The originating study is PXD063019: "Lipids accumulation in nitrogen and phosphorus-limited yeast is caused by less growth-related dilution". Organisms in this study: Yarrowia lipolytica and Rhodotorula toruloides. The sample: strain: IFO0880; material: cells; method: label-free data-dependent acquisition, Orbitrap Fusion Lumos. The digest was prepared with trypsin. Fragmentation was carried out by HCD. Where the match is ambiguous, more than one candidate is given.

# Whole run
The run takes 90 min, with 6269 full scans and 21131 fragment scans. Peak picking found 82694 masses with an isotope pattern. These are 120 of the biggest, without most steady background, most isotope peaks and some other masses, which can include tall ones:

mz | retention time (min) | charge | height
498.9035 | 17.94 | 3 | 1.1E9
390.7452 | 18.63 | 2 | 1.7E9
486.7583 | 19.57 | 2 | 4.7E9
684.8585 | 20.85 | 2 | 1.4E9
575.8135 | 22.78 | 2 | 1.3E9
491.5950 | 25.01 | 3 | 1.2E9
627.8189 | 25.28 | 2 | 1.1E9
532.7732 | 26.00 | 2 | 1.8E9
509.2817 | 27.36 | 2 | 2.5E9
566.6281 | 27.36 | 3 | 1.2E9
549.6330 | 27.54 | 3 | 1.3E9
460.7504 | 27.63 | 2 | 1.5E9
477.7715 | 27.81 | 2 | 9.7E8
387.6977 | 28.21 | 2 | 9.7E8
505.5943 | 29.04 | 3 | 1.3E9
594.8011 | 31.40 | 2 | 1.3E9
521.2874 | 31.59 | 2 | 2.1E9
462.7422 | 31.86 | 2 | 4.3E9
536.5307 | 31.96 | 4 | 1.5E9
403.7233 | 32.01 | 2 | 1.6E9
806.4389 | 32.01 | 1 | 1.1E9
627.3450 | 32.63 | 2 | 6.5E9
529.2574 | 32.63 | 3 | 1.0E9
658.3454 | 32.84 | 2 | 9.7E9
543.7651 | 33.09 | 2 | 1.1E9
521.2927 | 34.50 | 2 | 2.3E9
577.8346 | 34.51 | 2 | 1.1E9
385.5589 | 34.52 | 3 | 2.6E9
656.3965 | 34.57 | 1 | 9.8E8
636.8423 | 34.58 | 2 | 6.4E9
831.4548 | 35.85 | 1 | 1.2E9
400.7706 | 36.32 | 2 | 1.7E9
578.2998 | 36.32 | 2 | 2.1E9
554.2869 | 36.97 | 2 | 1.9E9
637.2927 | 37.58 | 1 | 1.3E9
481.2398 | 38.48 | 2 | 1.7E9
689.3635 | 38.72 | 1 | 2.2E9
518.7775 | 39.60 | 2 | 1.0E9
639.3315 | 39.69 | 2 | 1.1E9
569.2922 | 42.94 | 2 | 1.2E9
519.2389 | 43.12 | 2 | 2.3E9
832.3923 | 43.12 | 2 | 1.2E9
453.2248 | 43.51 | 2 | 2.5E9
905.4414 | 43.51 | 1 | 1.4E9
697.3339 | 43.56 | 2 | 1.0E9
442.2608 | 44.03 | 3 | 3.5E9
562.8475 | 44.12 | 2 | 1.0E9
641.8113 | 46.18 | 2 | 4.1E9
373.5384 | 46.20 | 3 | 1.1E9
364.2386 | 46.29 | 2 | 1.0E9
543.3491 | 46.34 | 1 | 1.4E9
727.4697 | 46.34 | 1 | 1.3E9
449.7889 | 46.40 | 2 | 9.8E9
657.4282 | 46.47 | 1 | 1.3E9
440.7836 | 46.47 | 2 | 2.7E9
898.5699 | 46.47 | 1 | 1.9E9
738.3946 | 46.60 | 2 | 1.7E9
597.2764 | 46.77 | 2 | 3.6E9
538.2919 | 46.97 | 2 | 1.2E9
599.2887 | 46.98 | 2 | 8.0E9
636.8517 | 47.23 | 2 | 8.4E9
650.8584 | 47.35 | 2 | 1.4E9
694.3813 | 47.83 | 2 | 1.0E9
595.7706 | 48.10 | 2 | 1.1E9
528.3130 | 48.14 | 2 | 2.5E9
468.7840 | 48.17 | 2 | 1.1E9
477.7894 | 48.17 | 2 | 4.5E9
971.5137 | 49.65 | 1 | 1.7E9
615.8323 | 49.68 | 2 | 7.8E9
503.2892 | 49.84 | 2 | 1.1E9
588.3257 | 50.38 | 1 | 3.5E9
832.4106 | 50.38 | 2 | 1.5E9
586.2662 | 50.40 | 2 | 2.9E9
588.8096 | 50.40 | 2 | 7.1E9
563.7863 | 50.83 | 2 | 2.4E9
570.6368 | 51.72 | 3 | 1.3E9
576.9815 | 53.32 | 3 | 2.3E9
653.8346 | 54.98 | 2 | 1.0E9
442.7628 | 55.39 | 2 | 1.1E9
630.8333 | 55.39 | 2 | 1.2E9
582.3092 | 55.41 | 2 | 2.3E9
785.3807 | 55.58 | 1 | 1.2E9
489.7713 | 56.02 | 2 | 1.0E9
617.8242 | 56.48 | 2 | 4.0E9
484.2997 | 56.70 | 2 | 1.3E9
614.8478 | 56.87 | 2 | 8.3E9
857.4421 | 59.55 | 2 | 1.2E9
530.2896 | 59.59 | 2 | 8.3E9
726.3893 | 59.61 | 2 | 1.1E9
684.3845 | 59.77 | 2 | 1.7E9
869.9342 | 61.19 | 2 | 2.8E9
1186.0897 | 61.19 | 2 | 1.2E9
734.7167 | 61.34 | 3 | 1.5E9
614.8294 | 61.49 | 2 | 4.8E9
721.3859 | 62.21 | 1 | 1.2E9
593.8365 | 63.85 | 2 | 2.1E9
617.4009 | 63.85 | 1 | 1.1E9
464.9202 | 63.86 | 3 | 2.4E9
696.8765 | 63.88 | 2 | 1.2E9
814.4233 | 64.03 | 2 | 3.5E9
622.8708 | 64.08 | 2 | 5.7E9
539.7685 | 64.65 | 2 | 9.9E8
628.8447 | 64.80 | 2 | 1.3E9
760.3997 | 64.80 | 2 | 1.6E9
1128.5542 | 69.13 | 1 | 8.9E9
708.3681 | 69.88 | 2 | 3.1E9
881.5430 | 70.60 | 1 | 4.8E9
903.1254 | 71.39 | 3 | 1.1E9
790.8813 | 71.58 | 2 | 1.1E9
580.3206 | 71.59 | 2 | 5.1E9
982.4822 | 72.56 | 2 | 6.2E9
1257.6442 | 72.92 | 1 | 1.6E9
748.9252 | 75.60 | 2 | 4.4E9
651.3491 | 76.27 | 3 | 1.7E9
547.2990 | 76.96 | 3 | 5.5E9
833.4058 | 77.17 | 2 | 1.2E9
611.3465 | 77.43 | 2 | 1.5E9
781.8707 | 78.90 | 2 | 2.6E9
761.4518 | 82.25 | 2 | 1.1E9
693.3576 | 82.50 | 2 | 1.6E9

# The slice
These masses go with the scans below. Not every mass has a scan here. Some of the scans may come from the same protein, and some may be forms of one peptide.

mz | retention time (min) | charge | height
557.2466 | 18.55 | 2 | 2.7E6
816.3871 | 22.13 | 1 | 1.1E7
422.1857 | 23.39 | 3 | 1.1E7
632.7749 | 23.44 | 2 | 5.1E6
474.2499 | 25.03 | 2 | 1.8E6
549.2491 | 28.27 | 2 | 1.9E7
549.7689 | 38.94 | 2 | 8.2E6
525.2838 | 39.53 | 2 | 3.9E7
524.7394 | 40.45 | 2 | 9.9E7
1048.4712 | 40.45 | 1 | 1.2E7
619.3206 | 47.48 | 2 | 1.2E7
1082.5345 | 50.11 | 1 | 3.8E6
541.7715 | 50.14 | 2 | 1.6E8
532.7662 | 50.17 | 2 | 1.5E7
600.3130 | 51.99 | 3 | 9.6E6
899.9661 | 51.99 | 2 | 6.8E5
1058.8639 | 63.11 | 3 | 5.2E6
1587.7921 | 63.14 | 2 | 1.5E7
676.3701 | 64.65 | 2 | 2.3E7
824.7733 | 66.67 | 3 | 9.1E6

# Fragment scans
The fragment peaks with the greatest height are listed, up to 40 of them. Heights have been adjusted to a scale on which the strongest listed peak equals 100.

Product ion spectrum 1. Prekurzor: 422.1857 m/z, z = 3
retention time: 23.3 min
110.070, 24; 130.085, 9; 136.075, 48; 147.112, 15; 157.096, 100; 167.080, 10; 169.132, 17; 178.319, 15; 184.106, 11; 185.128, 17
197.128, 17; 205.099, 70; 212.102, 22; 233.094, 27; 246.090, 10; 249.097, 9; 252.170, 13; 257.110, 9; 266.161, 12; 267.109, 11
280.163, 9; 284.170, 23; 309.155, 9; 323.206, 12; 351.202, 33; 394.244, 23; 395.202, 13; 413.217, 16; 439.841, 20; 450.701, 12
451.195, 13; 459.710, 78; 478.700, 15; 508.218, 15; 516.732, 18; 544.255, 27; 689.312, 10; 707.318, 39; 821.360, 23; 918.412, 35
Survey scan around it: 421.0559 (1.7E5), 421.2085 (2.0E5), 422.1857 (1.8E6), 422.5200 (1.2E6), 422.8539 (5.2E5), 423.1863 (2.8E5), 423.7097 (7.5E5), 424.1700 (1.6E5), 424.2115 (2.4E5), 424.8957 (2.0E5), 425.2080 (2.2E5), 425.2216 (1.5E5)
Fragment assignments: y1 +K 147.112 | y2 +H 284.170 | y3 +E 413.217 | y4 +M 544.255 | y5 +Y 707.318 | y6 +N 821.360 | y7 +P 918.412 | y7^2+ 459.710 | y8^2+ +N 516.732 | b2 +TM 233.094 | y1-17 130.085 | y2-18 266.161 | y3-18 395.202 | y5-18 689.312 | y7-18^2+ 450.701 | y7-17^2+ 451.195 | y8-17^2+ 508.218 | a2 205.099 | int(NP-28) 184.106 | int(NP) 212.102 | int(MN) 246.090 | int(EH-18) 249.097 | int(EH) 267.109 | H immonium 110.070 | Y immonium 136.075
Match: TMNPNYMEHK
Assignment confidence: 0.99

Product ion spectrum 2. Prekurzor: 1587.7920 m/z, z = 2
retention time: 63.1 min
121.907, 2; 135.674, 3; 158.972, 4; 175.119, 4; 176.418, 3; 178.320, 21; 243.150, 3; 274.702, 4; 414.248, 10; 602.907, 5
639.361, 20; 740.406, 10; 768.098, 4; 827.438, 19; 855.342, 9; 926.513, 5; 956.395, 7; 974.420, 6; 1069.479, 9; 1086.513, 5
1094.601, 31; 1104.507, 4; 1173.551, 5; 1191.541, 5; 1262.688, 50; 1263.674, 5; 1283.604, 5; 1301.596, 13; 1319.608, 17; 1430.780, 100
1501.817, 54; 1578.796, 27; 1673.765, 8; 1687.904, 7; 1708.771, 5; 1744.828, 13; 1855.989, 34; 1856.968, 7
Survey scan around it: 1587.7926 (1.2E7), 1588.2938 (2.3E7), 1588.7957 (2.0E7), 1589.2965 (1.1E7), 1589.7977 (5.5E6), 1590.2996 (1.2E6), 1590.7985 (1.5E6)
Fragment assignments: y1 +R 175.119 | y4 +PAA 414.248 | y6 +PQ 639.361 | y7 +T 740.406 | y8 +S 827.438 | y9 +V 926.513 | y11 +PA 1094.601 | y13 +PA 1262.688 | y15 +PA 1430.780 | y16 +A 1501.817 | y17 +W 1687.904 | y19 +PA 1855.989 | b12 1104.507 | b13 +S 1191.541 | b14 +Q 1319.608 | b17 +PAW 1673.765 | b18 +A 1744.828 | y26-18^2+ 1263.674 | b11-17 974.420 | b12-18 1086.513 | b13-18 1173.551 | b14-18 1301.596 | p-18^2+ 1578.796
Match: QGEATSGSTATLSQPAWAPAPAPAVSTPQPAAR
Assignment confidence: 0.90

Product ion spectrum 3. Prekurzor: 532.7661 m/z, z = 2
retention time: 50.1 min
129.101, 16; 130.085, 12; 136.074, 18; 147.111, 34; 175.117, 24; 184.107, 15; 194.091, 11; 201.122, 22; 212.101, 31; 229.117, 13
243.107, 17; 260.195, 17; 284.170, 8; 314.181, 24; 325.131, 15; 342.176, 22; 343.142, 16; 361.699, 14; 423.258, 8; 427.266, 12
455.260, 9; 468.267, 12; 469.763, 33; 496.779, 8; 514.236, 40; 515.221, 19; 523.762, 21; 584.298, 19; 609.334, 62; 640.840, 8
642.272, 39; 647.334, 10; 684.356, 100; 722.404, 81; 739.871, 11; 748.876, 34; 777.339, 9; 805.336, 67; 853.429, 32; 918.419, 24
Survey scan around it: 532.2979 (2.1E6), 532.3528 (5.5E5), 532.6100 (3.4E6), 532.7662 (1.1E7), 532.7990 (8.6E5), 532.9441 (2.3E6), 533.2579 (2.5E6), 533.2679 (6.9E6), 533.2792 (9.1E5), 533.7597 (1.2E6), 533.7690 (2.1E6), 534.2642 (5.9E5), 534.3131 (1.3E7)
Fragment assignments: y1 +K 147.111 | y2 +I 260.195 | y3 +Y 423.258 | y6^2+ +PMA 361.699 | y7 +M 853.429 | b2 +QT[-18.0106] 212.101 | b3 +M 343.142 | b6 +PMA 642.272 | b7 +Y 805.336 | b8 +I 918.419 | y1-18 129.101 | y1-17 130.085 | b2-18 194.091 | b3-18 325.131 | a2 184.107 | a7 777.339 | p-18^2+ 523.762 | Y immonium 136.074
Match: QT[-18.0106]MPMAYIK
Assignment confidence: 0.90

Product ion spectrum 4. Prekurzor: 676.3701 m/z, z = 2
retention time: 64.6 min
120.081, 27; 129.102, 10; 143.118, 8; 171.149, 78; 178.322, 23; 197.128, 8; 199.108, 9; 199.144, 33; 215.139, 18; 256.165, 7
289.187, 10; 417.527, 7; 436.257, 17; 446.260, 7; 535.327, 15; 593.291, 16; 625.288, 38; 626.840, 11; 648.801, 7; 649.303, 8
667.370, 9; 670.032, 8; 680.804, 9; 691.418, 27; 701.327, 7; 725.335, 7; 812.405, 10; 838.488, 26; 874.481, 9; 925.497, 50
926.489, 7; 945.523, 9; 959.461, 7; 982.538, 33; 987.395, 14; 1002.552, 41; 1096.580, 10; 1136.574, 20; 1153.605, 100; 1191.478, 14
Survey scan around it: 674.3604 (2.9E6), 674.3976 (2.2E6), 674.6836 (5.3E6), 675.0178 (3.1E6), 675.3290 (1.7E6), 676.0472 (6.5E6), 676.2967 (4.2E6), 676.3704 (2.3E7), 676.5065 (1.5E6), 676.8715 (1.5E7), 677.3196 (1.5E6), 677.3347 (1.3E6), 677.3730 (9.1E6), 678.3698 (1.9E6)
Fragment assignments: y3 +AAK 289.187 | y4 +F 436.257 | y5 +V 535.327 | y7 +GV 691.418 | y8 +F 838.488 | y10 +GS 982.538 | y11 +N 1096.580 | y12 +G 1153.605 | y13^2+ +V 626.840 | b2 +VV 199.144 | b3 +G 256.165 | y1-18 129.102 | y12-17 1136.574 | b8-17 701.327 | a2 171.149 | p-18^2+ 667.370 | F immonium 120.081
Match: VVGNGSFGVVFAAK
Assignment confidence: 0.99

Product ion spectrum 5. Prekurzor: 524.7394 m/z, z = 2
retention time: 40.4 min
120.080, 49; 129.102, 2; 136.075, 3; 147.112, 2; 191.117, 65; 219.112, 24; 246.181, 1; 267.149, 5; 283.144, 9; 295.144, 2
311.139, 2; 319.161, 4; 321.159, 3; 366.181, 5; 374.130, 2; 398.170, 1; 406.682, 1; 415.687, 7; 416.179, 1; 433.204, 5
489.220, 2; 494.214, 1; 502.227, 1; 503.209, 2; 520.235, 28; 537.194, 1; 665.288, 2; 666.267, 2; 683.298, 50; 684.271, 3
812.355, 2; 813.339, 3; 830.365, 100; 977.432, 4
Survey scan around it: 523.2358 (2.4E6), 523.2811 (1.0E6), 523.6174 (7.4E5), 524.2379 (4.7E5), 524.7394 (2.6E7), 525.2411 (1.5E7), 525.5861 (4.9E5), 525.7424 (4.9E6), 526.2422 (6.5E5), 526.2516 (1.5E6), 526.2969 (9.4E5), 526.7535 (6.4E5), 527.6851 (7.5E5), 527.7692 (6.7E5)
Fragment assignments: y1 +K 147.112 | y3 +GD 319.161 | y4 +N 433.204 | y5 +S 520.235 | y6 +Y 683.298 | y7 +F 830.365 | y7^2+ 415.687 | y8 +F 977.432 | y8^2+ 489.220 | b2 +AF 219.112 | b3 +F 366.181 | y1-18 129.102 | y4-17 416.179 | y5-18 502.227 | y5-17 503.209 | y6-18 665.288 | y6-17 666.267 | y7-18 812.355 | y7-17 813.339 | y7-18^2+ 406.682 | a2 191.117 | int(FF-28) 267.149 | int(FY-28) 283.144 | int(FF) 295.144 | int(FY) 311.139 | int(SNGD) 374.130 | int(FYS) 398.170 | F immonium 120.080 | Y immonium 136.075
Match: AFFYSNGDK
Assignment confidence: 0.99

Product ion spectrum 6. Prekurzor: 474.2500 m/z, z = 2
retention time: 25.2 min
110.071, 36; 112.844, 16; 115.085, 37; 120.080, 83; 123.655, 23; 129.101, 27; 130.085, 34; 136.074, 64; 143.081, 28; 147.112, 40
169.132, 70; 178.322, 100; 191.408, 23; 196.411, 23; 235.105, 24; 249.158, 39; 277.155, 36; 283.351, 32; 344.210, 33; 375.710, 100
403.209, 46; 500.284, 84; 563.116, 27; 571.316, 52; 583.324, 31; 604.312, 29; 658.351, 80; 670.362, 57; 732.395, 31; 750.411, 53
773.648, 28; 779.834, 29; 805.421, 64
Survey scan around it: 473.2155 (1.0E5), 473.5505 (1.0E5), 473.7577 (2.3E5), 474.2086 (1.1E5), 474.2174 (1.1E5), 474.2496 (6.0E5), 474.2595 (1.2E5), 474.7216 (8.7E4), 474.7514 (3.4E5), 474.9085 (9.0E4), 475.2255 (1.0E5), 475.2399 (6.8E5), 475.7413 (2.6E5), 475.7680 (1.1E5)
Fragment assignments: y1 +K 147.112 | y5 500.284 | y6 +A 571.316 | y7 +S 658.351 | y8 +F 805.421 | y8^2+ 403.209 | b2 +AA 143.081 | y1-18 129.101 | y1-17 130.085 | a2 115.085 | F immonium 120.080
Match: AAFSAPQGAK
Assignment confidence: 0.99

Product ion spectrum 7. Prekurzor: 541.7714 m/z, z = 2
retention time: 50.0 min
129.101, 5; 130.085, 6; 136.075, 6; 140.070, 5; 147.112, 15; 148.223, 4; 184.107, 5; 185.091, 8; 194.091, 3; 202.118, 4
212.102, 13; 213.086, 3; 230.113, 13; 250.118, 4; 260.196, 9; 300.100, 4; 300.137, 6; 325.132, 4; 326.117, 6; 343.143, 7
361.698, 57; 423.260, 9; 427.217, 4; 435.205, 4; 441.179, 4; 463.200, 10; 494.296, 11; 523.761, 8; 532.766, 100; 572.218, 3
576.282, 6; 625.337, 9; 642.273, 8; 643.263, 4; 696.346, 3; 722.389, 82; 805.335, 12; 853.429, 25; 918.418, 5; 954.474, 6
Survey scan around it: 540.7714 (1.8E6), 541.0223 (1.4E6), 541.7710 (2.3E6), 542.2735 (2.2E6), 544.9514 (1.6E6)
Compared with scan 3, the neutral mass is about 18.01 Da heavier. Shared peaks include scan 3's y1, y2, y3, y6^2+ and y7. Moved by the same mass: that scan's b2 to 230.113.
Fragment assignments: y1 +K 147.112 | y2 +I 260.196 | y3 +Y 423.260 | y4 +A 494.296 | y5 +M 625.337 | y6 +P 722.389 | y6^2+ 361.698 | y7 +M 853.429 | y7^2+ 427.217 | y8 +T 954.474 | b2 +QT 230.113 | y1-18 129.101 | y1-17 130.085 | b2-18 212.102 | b2-17 213.086 | b3-18 343.143 | b4-17 441.179 | b5-17 572.218 | b6-18 642.273 | b7-18 805.335 | b8-18 918.418 | a2 202.118 | p-18^2+ 532.766 | int(PMA) 300.137 | int(PMAY) 463.200 | int(PMAYI) 576.282 | Y immonium 136.075
Match: QTMPMAYIK
Assignment confidence: 0.99

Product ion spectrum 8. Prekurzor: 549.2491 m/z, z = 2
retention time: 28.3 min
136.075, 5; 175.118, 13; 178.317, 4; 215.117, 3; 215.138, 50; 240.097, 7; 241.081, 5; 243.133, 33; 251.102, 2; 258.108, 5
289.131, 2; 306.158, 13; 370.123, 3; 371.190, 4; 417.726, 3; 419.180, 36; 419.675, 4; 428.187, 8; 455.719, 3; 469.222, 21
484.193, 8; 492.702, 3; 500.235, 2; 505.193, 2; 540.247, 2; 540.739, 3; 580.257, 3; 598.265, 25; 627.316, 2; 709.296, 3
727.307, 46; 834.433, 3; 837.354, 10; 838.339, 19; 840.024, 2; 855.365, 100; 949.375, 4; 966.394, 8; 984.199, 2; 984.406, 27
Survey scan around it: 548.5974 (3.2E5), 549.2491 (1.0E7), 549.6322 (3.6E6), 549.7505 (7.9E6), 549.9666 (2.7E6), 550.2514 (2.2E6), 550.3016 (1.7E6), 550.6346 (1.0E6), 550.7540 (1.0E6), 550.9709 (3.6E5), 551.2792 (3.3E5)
Fragment assignments: y1 +R 175.118 | y2 +M 306.158 | y3 +Y 469.222 | y4 +E 598.265 | y5 +E 727.307 | y6 +Q 855.365 | y6^2+ 428.187 | y7 +E 984.406 | y7^2+ 492.702 | b2 +LE 243.133 | b3 +Q 371.190 | b4 +E 500.235 | y2-17 289.131 | y4-18 580.257 | y5-18 709.296 | y6-18 837.354 | y6-17 838.339 | y6-18^2+ 419.180 | y6-17^2+ 419.675 | y7-18 966.394 | y7-17^2+ 484.193 | a2 215.138 | p-18^2+ 540.247 | p-17^2+ 540.739 | int(EQ-18) 240.097 | int(EQ) 258.108 | Y immonium 136.075
Match: LEQEEYMR
Assignment confidence: 0.99

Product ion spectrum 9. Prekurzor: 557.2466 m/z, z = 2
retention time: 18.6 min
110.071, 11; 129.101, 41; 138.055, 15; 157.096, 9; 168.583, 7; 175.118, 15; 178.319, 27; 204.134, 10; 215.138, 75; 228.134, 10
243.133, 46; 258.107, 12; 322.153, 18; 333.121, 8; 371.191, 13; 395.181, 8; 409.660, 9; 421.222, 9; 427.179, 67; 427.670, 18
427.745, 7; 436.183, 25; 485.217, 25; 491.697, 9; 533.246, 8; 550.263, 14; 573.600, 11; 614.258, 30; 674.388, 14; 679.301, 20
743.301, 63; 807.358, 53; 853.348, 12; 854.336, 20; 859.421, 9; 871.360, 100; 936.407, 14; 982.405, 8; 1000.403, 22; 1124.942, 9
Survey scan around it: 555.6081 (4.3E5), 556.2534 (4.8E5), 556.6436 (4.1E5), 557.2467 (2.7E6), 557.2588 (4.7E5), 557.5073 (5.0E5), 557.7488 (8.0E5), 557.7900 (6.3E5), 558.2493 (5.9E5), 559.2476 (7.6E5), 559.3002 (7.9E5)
Against scan 8, the neutral mass is about 15.99 Da heavier. The peaks in common include that scan's b2, b3 and y1. Shifted by that mass: that scan's y2 to 322.153, y3 to 485.217, y4 to 614.258, y5 to 743.301, y6 to 871.360.
Fragment assignments: y1 +R 175.118 | y2 +M[+15.9949] 322.153 | y3 +Y 485.217 | y4 +E 614.258 | y5 +E 743.301 | y6 +Q 871.360 | y6^2+ 436.183 | y7 +E 1000.403 | b2 +LE 243.133 | b3 +Q 371.191 | y4-64 550.263 | y5-64 679.301 | y6-64 807.358 | y6-18 853.348 | y6-17 854.336 | y6-18^2+ 427.179 | y6-17^2+ 427.670 | y7-64 936.407 | y7-18^2+ 491.697 | a2 215.138 | int(EQ) 258.107
Match: LEQEEYM[+15.9949]R
Assignment confidence: 0.99

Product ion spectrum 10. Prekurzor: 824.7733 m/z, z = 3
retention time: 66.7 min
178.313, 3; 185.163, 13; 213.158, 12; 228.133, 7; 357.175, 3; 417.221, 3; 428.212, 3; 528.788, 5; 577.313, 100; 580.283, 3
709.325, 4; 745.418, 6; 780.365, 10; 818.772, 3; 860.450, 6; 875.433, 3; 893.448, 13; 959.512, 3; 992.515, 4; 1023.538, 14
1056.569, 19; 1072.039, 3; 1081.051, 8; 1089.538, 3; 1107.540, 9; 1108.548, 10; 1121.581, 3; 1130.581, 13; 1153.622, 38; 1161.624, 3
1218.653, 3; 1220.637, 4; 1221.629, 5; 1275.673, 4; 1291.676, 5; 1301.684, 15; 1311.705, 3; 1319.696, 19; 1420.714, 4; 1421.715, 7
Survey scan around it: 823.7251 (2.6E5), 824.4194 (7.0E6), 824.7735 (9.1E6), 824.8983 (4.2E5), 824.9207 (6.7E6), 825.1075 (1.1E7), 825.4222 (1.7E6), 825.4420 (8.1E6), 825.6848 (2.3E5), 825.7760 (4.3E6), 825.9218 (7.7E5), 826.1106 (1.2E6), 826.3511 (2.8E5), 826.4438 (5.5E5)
Fragment assignments: y6 745.418 | y7 +D 860.450 | y8 +V 959.512 | y9 +P 1056.569 | y9^2+ 528.788 | y10 +P 1153.622 | y10^2+ 577.313 | y12 +GT 1311.705 | y19^2+ 1023.538 | y20^2+ +D 1081.051 | y21^2+ +V 1130.581 | b2 +VL 213.158 | b11 1161.624 | b12 +G 1218.653 | b13 +T 1319.696 | y20-18^2+ 1072.039 | y21-18^2+ 1121.581 | b13-18 1301.684 | a2 185.163 | p-18^3+ 818.772 | int(VQ) 228.133
Match: VLVDPLAHSTQGTPPVDTELVQR
Assignment confidence: 0.90

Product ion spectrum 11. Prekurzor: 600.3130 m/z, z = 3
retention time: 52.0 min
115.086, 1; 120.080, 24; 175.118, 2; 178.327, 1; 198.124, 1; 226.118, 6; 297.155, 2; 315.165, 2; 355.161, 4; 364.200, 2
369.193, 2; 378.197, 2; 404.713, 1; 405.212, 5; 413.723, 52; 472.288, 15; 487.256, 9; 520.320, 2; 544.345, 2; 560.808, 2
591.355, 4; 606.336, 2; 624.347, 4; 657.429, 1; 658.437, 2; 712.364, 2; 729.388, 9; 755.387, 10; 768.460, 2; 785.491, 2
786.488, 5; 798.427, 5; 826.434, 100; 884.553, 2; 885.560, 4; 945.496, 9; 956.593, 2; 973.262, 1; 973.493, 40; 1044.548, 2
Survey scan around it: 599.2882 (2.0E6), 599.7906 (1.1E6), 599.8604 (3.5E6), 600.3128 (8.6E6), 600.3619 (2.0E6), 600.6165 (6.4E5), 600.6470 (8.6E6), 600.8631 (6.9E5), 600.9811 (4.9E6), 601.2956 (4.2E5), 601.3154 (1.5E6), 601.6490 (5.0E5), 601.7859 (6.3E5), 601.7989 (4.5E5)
Fragment assignments: y1 +R 175.118 | y4 +PTV 472.288 | y6 +QE 729.388 | y9 +AFP 1044.548 | b6 624.347 | b7 +M 755.387 | b7^2+ 378.197 | b8 +A 826.434 | b9 +F 973.493 | b9^2+ 487.256 | y6-17 712.364 | y7-17^2+ 405.212 | b6-18 606.336 | b7-18^2+ 369.193 | b8-18^2+ 404.713 | a8 798.427 | a9 945.496 | int(PQ-28) 198.124 | int(PQ) 226.118 | int(PQE) 355.161 | F immonium 120.080
Match: SPRPVSMAFPQEPTVR
Assignment confidence: 0.90
Apparently also in the isolation window: AATAVQLGVAAVK, 2+, precursor 599.86. Ions: b4 315.165 | y6 544.345 | y7 657.429 | y8 785.491 | y9 884.553

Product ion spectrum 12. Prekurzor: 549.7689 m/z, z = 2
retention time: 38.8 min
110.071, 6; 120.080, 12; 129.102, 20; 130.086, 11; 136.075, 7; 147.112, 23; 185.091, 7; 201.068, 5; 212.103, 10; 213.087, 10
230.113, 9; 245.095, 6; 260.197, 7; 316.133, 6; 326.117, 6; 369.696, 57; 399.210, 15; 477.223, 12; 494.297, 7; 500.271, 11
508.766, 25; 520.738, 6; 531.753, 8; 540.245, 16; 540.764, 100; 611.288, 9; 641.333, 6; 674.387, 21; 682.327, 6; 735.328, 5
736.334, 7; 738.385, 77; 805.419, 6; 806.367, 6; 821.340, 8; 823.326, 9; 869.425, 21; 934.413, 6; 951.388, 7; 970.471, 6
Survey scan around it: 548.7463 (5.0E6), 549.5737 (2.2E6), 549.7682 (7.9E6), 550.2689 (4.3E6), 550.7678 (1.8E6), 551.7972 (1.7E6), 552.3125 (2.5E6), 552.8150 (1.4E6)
Against scan 7, the neutral mass is about 16.00 Da heavier. Shared peaks include scan 7's b2, y1, y2 and y4. Moved by the same mass, divided by the ion's charge: scan 7's y5 to 641.333, y6 to 738.385, y6^2+ to 369.696, y7 to 869.425, y8 to 970.471.
Fragment assignments: y1 +K 147.112 | y2 +I 260.197 | y4 +AY 494.297 | y5 +M[+15.9949] 641.333 | y6 +P 738.385 | y6^2+ 369.696 | y7 +M 869.425 | y8 +T 970.471 | b2 +QT 230.113 | y1-18 129.102 | y1-17 130.086 | y6-64 674.387 | y8-17^2+ 477.223 | b2-18 212.103 | b2-17 213.087 | b8-18 934.413 | p-18^2+ 540.764 | int(PM[+15.9949]) 245.095 | int(PM[+15.9949]A) 316.133 | Y immonium 136.075
Match: QTMPM[+15.9949]AYIK
Assignment confidence: 0.99

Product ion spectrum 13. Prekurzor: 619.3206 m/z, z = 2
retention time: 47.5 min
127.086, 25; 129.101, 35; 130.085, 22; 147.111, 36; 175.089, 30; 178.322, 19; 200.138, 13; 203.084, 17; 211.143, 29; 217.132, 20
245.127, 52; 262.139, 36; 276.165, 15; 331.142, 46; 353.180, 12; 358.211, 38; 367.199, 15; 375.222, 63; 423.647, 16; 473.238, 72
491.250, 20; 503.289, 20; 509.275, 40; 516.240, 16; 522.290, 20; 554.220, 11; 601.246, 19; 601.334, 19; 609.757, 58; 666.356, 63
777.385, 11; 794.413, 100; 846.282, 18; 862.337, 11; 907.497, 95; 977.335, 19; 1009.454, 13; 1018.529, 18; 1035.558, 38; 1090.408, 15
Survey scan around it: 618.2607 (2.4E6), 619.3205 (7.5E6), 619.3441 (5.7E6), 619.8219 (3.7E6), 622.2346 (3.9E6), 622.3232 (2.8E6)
Fragment assignments: y2 +TR 276.165 | y4 +NI 503.289 | y5 +Y 666.356 | y6 +Q 794.413 | y7 +I 907.497 | y8 +Q 1035.558 | b2 +AM 203.084 | b3 +Q 331.142 | y6-17 777.385 | y8-17 1018.529 | y8-18^2+ 509.275 | a2 175.089
Match: AMQIQYNITR
Assignment confidence: 0.99

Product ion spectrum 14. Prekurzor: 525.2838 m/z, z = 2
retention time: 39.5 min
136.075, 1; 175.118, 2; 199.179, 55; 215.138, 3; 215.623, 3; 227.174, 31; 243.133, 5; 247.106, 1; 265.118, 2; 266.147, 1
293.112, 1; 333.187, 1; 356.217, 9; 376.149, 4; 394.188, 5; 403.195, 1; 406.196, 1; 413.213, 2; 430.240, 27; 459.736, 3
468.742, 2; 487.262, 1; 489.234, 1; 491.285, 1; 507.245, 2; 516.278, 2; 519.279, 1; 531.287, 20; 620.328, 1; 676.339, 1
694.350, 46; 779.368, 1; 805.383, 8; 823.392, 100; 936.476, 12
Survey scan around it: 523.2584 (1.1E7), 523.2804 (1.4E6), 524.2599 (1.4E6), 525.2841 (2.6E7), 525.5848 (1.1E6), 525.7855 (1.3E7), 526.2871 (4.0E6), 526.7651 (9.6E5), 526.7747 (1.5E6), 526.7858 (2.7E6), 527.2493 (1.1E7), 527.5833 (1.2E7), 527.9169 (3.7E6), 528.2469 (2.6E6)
Fragment assignments: y1 +R 175.118 | y3 +SA 333.187 | y4 +P 430.240 | y4^2+ 215.623 | y5 +T 531.287 | y5^2+ 266.147 | y6 +Y 694.350 | y7 +E 823.392 | y8 +L 936.476 | y8^2+ 468.742 | b2 +LL 227.174 | b3 +E 356.217 | b4 +Y 519.279 | b5 +T 620.328 | y4-17 413.213 | y6-18 676.339 | y7-18 805.383 | y7-18^2+ 403.195 | y8-18^2+ 459.736 | a2 199.179 | a4 491.285 | p-18^2+ 516.278 | int(LE-28) 215.138 | int(LE) 243.133 | int(YT-18) 247.106 | int(YT) 265.118 | int(EY) 293.112 | int(LEY) 406.196 | int(LEYT) 507.245 | Y immonium 136.075
Match: LLEYTPSAR
Assignment confidence: 0.99

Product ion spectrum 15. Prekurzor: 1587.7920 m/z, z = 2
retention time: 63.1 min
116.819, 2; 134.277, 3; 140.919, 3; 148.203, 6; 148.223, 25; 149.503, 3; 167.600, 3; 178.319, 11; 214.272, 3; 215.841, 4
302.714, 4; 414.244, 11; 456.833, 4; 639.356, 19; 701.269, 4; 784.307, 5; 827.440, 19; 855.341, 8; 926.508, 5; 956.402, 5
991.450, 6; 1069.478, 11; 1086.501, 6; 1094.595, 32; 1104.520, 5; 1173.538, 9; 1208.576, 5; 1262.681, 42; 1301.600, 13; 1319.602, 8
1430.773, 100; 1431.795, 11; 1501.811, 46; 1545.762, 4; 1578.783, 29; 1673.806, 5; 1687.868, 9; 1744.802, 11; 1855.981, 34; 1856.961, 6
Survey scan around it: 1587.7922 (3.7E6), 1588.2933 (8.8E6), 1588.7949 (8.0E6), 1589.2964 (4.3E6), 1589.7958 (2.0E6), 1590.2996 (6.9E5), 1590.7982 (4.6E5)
Same precursor as scan 2 and at about the same time. Shared peaks include that scan's y8, y9, y11, y13, y15, y16, y17 and y19.
Fragment assignments: y4 414.244 | y6 +PQ 639.356 | y8 +ST 827.440 | y9 +V 926.508 | y11 +PA 1094.595 | y13 +PA 1262.681 | y15 +PA 1430.773 | y16 +A 1501.811 | y17 +W 1687.868 | y19 +PA 1855.981 | b11 991.450 | b12 +L 1104.520 | b14 +SQ 1319.602 | b17 +PAW 1673.806 | b18 +A 1744.802 | b8-17 701.269 | b12-18 1086.501 | b13-18 1173.538 | b14-18 1301.600 | p-18^2+ 1578.783
Match: QGEATSGSTATLSQPAWAPAPAPAVSTPQPAAR
Assignment confidence: 0.90

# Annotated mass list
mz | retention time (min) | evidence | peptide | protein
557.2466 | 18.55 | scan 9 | LEQEEYM[+15.9949]R | Myosin 5 (A0A0K3CQS6)
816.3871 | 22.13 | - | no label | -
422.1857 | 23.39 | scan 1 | TMNPNYMEHK | BY PROTMAP: gi|472586288|gb|EMS23816.1| glycogen synthase kinase 3 beta [Rhodosporidium toruloides NP11] (A0A0K3CNT7)
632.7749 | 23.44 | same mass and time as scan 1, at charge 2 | TMNPNYMEHK | BY PROTMAP: gi|472586288|gb|EMS23816.1| glycogen synthase kinase 3 beta [Rhodosporidium toruloides NP11] (A0A0K3CNT7)
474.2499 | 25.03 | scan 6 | AAFSAPQGAK | Myosin 5 (A0A0K3CQS6)
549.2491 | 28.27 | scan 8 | LEQEEYMR | Myosin 5 (A0A0K3CQS6)
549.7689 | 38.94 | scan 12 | QTMPM[+15.9949]AYIK | BY PROTMAP: gi|472586288|gb|EMS23816.1| glycogen synthase kinase 3 beta [Rhodosporidium toruloides NP11] (A0A0K3CNT7)
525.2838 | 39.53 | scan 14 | LLEYTPSAR | BY PROTMAP: gi|472586288|gb|EMS23816.1| glycogen synthase kinase 3 beta [Rhodosporidium toruloides NP11] (A0A0K3CNT7)
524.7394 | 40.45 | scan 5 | AFFYSNGDK | BY PROTMAP: gi|472586288|gb|EMS23816.1| glycogen synthase kinase 3 beta [Rhodosporidium toruloides NP11] (A0A0K3CNT7)
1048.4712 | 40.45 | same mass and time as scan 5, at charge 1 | AFFYSNGDK | BY PROTMAP: gi|472586288|gb|EMS23816.1| glycogen synthase kinase 3 beta [Rhodosporidium toruloides NP11] (A0A0K3CNT7)
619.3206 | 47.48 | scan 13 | AMQIQYNITR | Myosin 5 (A0A0K3CQS6)
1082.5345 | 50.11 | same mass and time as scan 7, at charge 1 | QTMPMAYIK | BY PROTMAP: gi|472586288|gb|EMS23816.1| glycogen synthase kinase 3 beta [Rhodosporidium toruloides NP11] (A0A0K3CNT7)
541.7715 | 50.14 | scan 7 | QTMPMAYIK | BY PROTMAP: gi|472586288|gb|EMS23816.1| glycogen synthase kinase 3 beta [Rhodosporidium toruloides NP11] (A0A0K3CNT7)
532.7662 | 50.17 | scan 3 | QT[-18.0106]MPMAYIK | BY PROTMAP: gi|472586288|gb|EMS23816.1| glycogen synthase kinase 3 beta [Rhodosporidium toruloides NP11] (A0A0K3CNT7)
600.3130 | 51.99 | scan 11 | SPRPVSMAFPQEPTVR | Myosin 5 (A0A0K3CQS6)
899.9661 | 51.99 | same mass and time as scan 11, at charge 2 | SPRPVSMAFPQEPTVR | Myosin 5 (A0A0K3CQS6)
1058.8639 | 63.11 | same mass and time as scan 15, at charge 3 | QGEATSGSTATLSQPAWAPAPAPAVSTPQPAAR | Proteophosphoglycan ppg4 (A0A2T0AFB4)
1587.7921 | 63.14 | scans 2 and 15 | QGEATSGSTATLSQPAWAPAPAPAVSTPQPAAR | Proteophosphoglycan ppg4 (A0A2T0AFB4)
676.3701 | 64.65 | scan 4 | VVGNGSFGVVFAAK | BY PROTMAP: gi|472586288|gb|EMS23816.1| glycogen synthase kinase 3 beta [Rhodosporidium toruloides NP11] (A0A0K3CNT7)
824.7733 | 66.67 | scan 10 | VLVDPLAHSTQGTPPVDTELVQR | Proteophosphoglycan ppg4 (A0A2T0AFB4)

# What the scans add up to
- Scans 1, 3, 4, 5, 7, 12 and 14: 5 peptides of BY PROTMAP: gi|472586288|gb|EMS23816.1| glycogen synthase kinase 3 beta [Rhodosporidium toruloides NP11] (FGENESH: predicted gene_12.171, A0A0K3CNT7). These scans cover residues 166-179, 227-235, 266-274, 398-407 and 435-443 of its 524 residues.
- Scans 2, 10 and 15: 2 peptides of Proteophosphoglycan ppg4 (AAT19DRAFT_12117, A0A2T0AFB4). These scans cover residues 9-31 and 351-383 of its 1439 residues.
- Scans 6, 8, 9, 11 and 13: 4 peptides of Myosin 5 (FGENESH: predicted gene_17.57, A0A0K3CQS6). These scans cover residues 560-567, 1223-1232, 1260-1275 and 1553-1562 of its 2058 residues.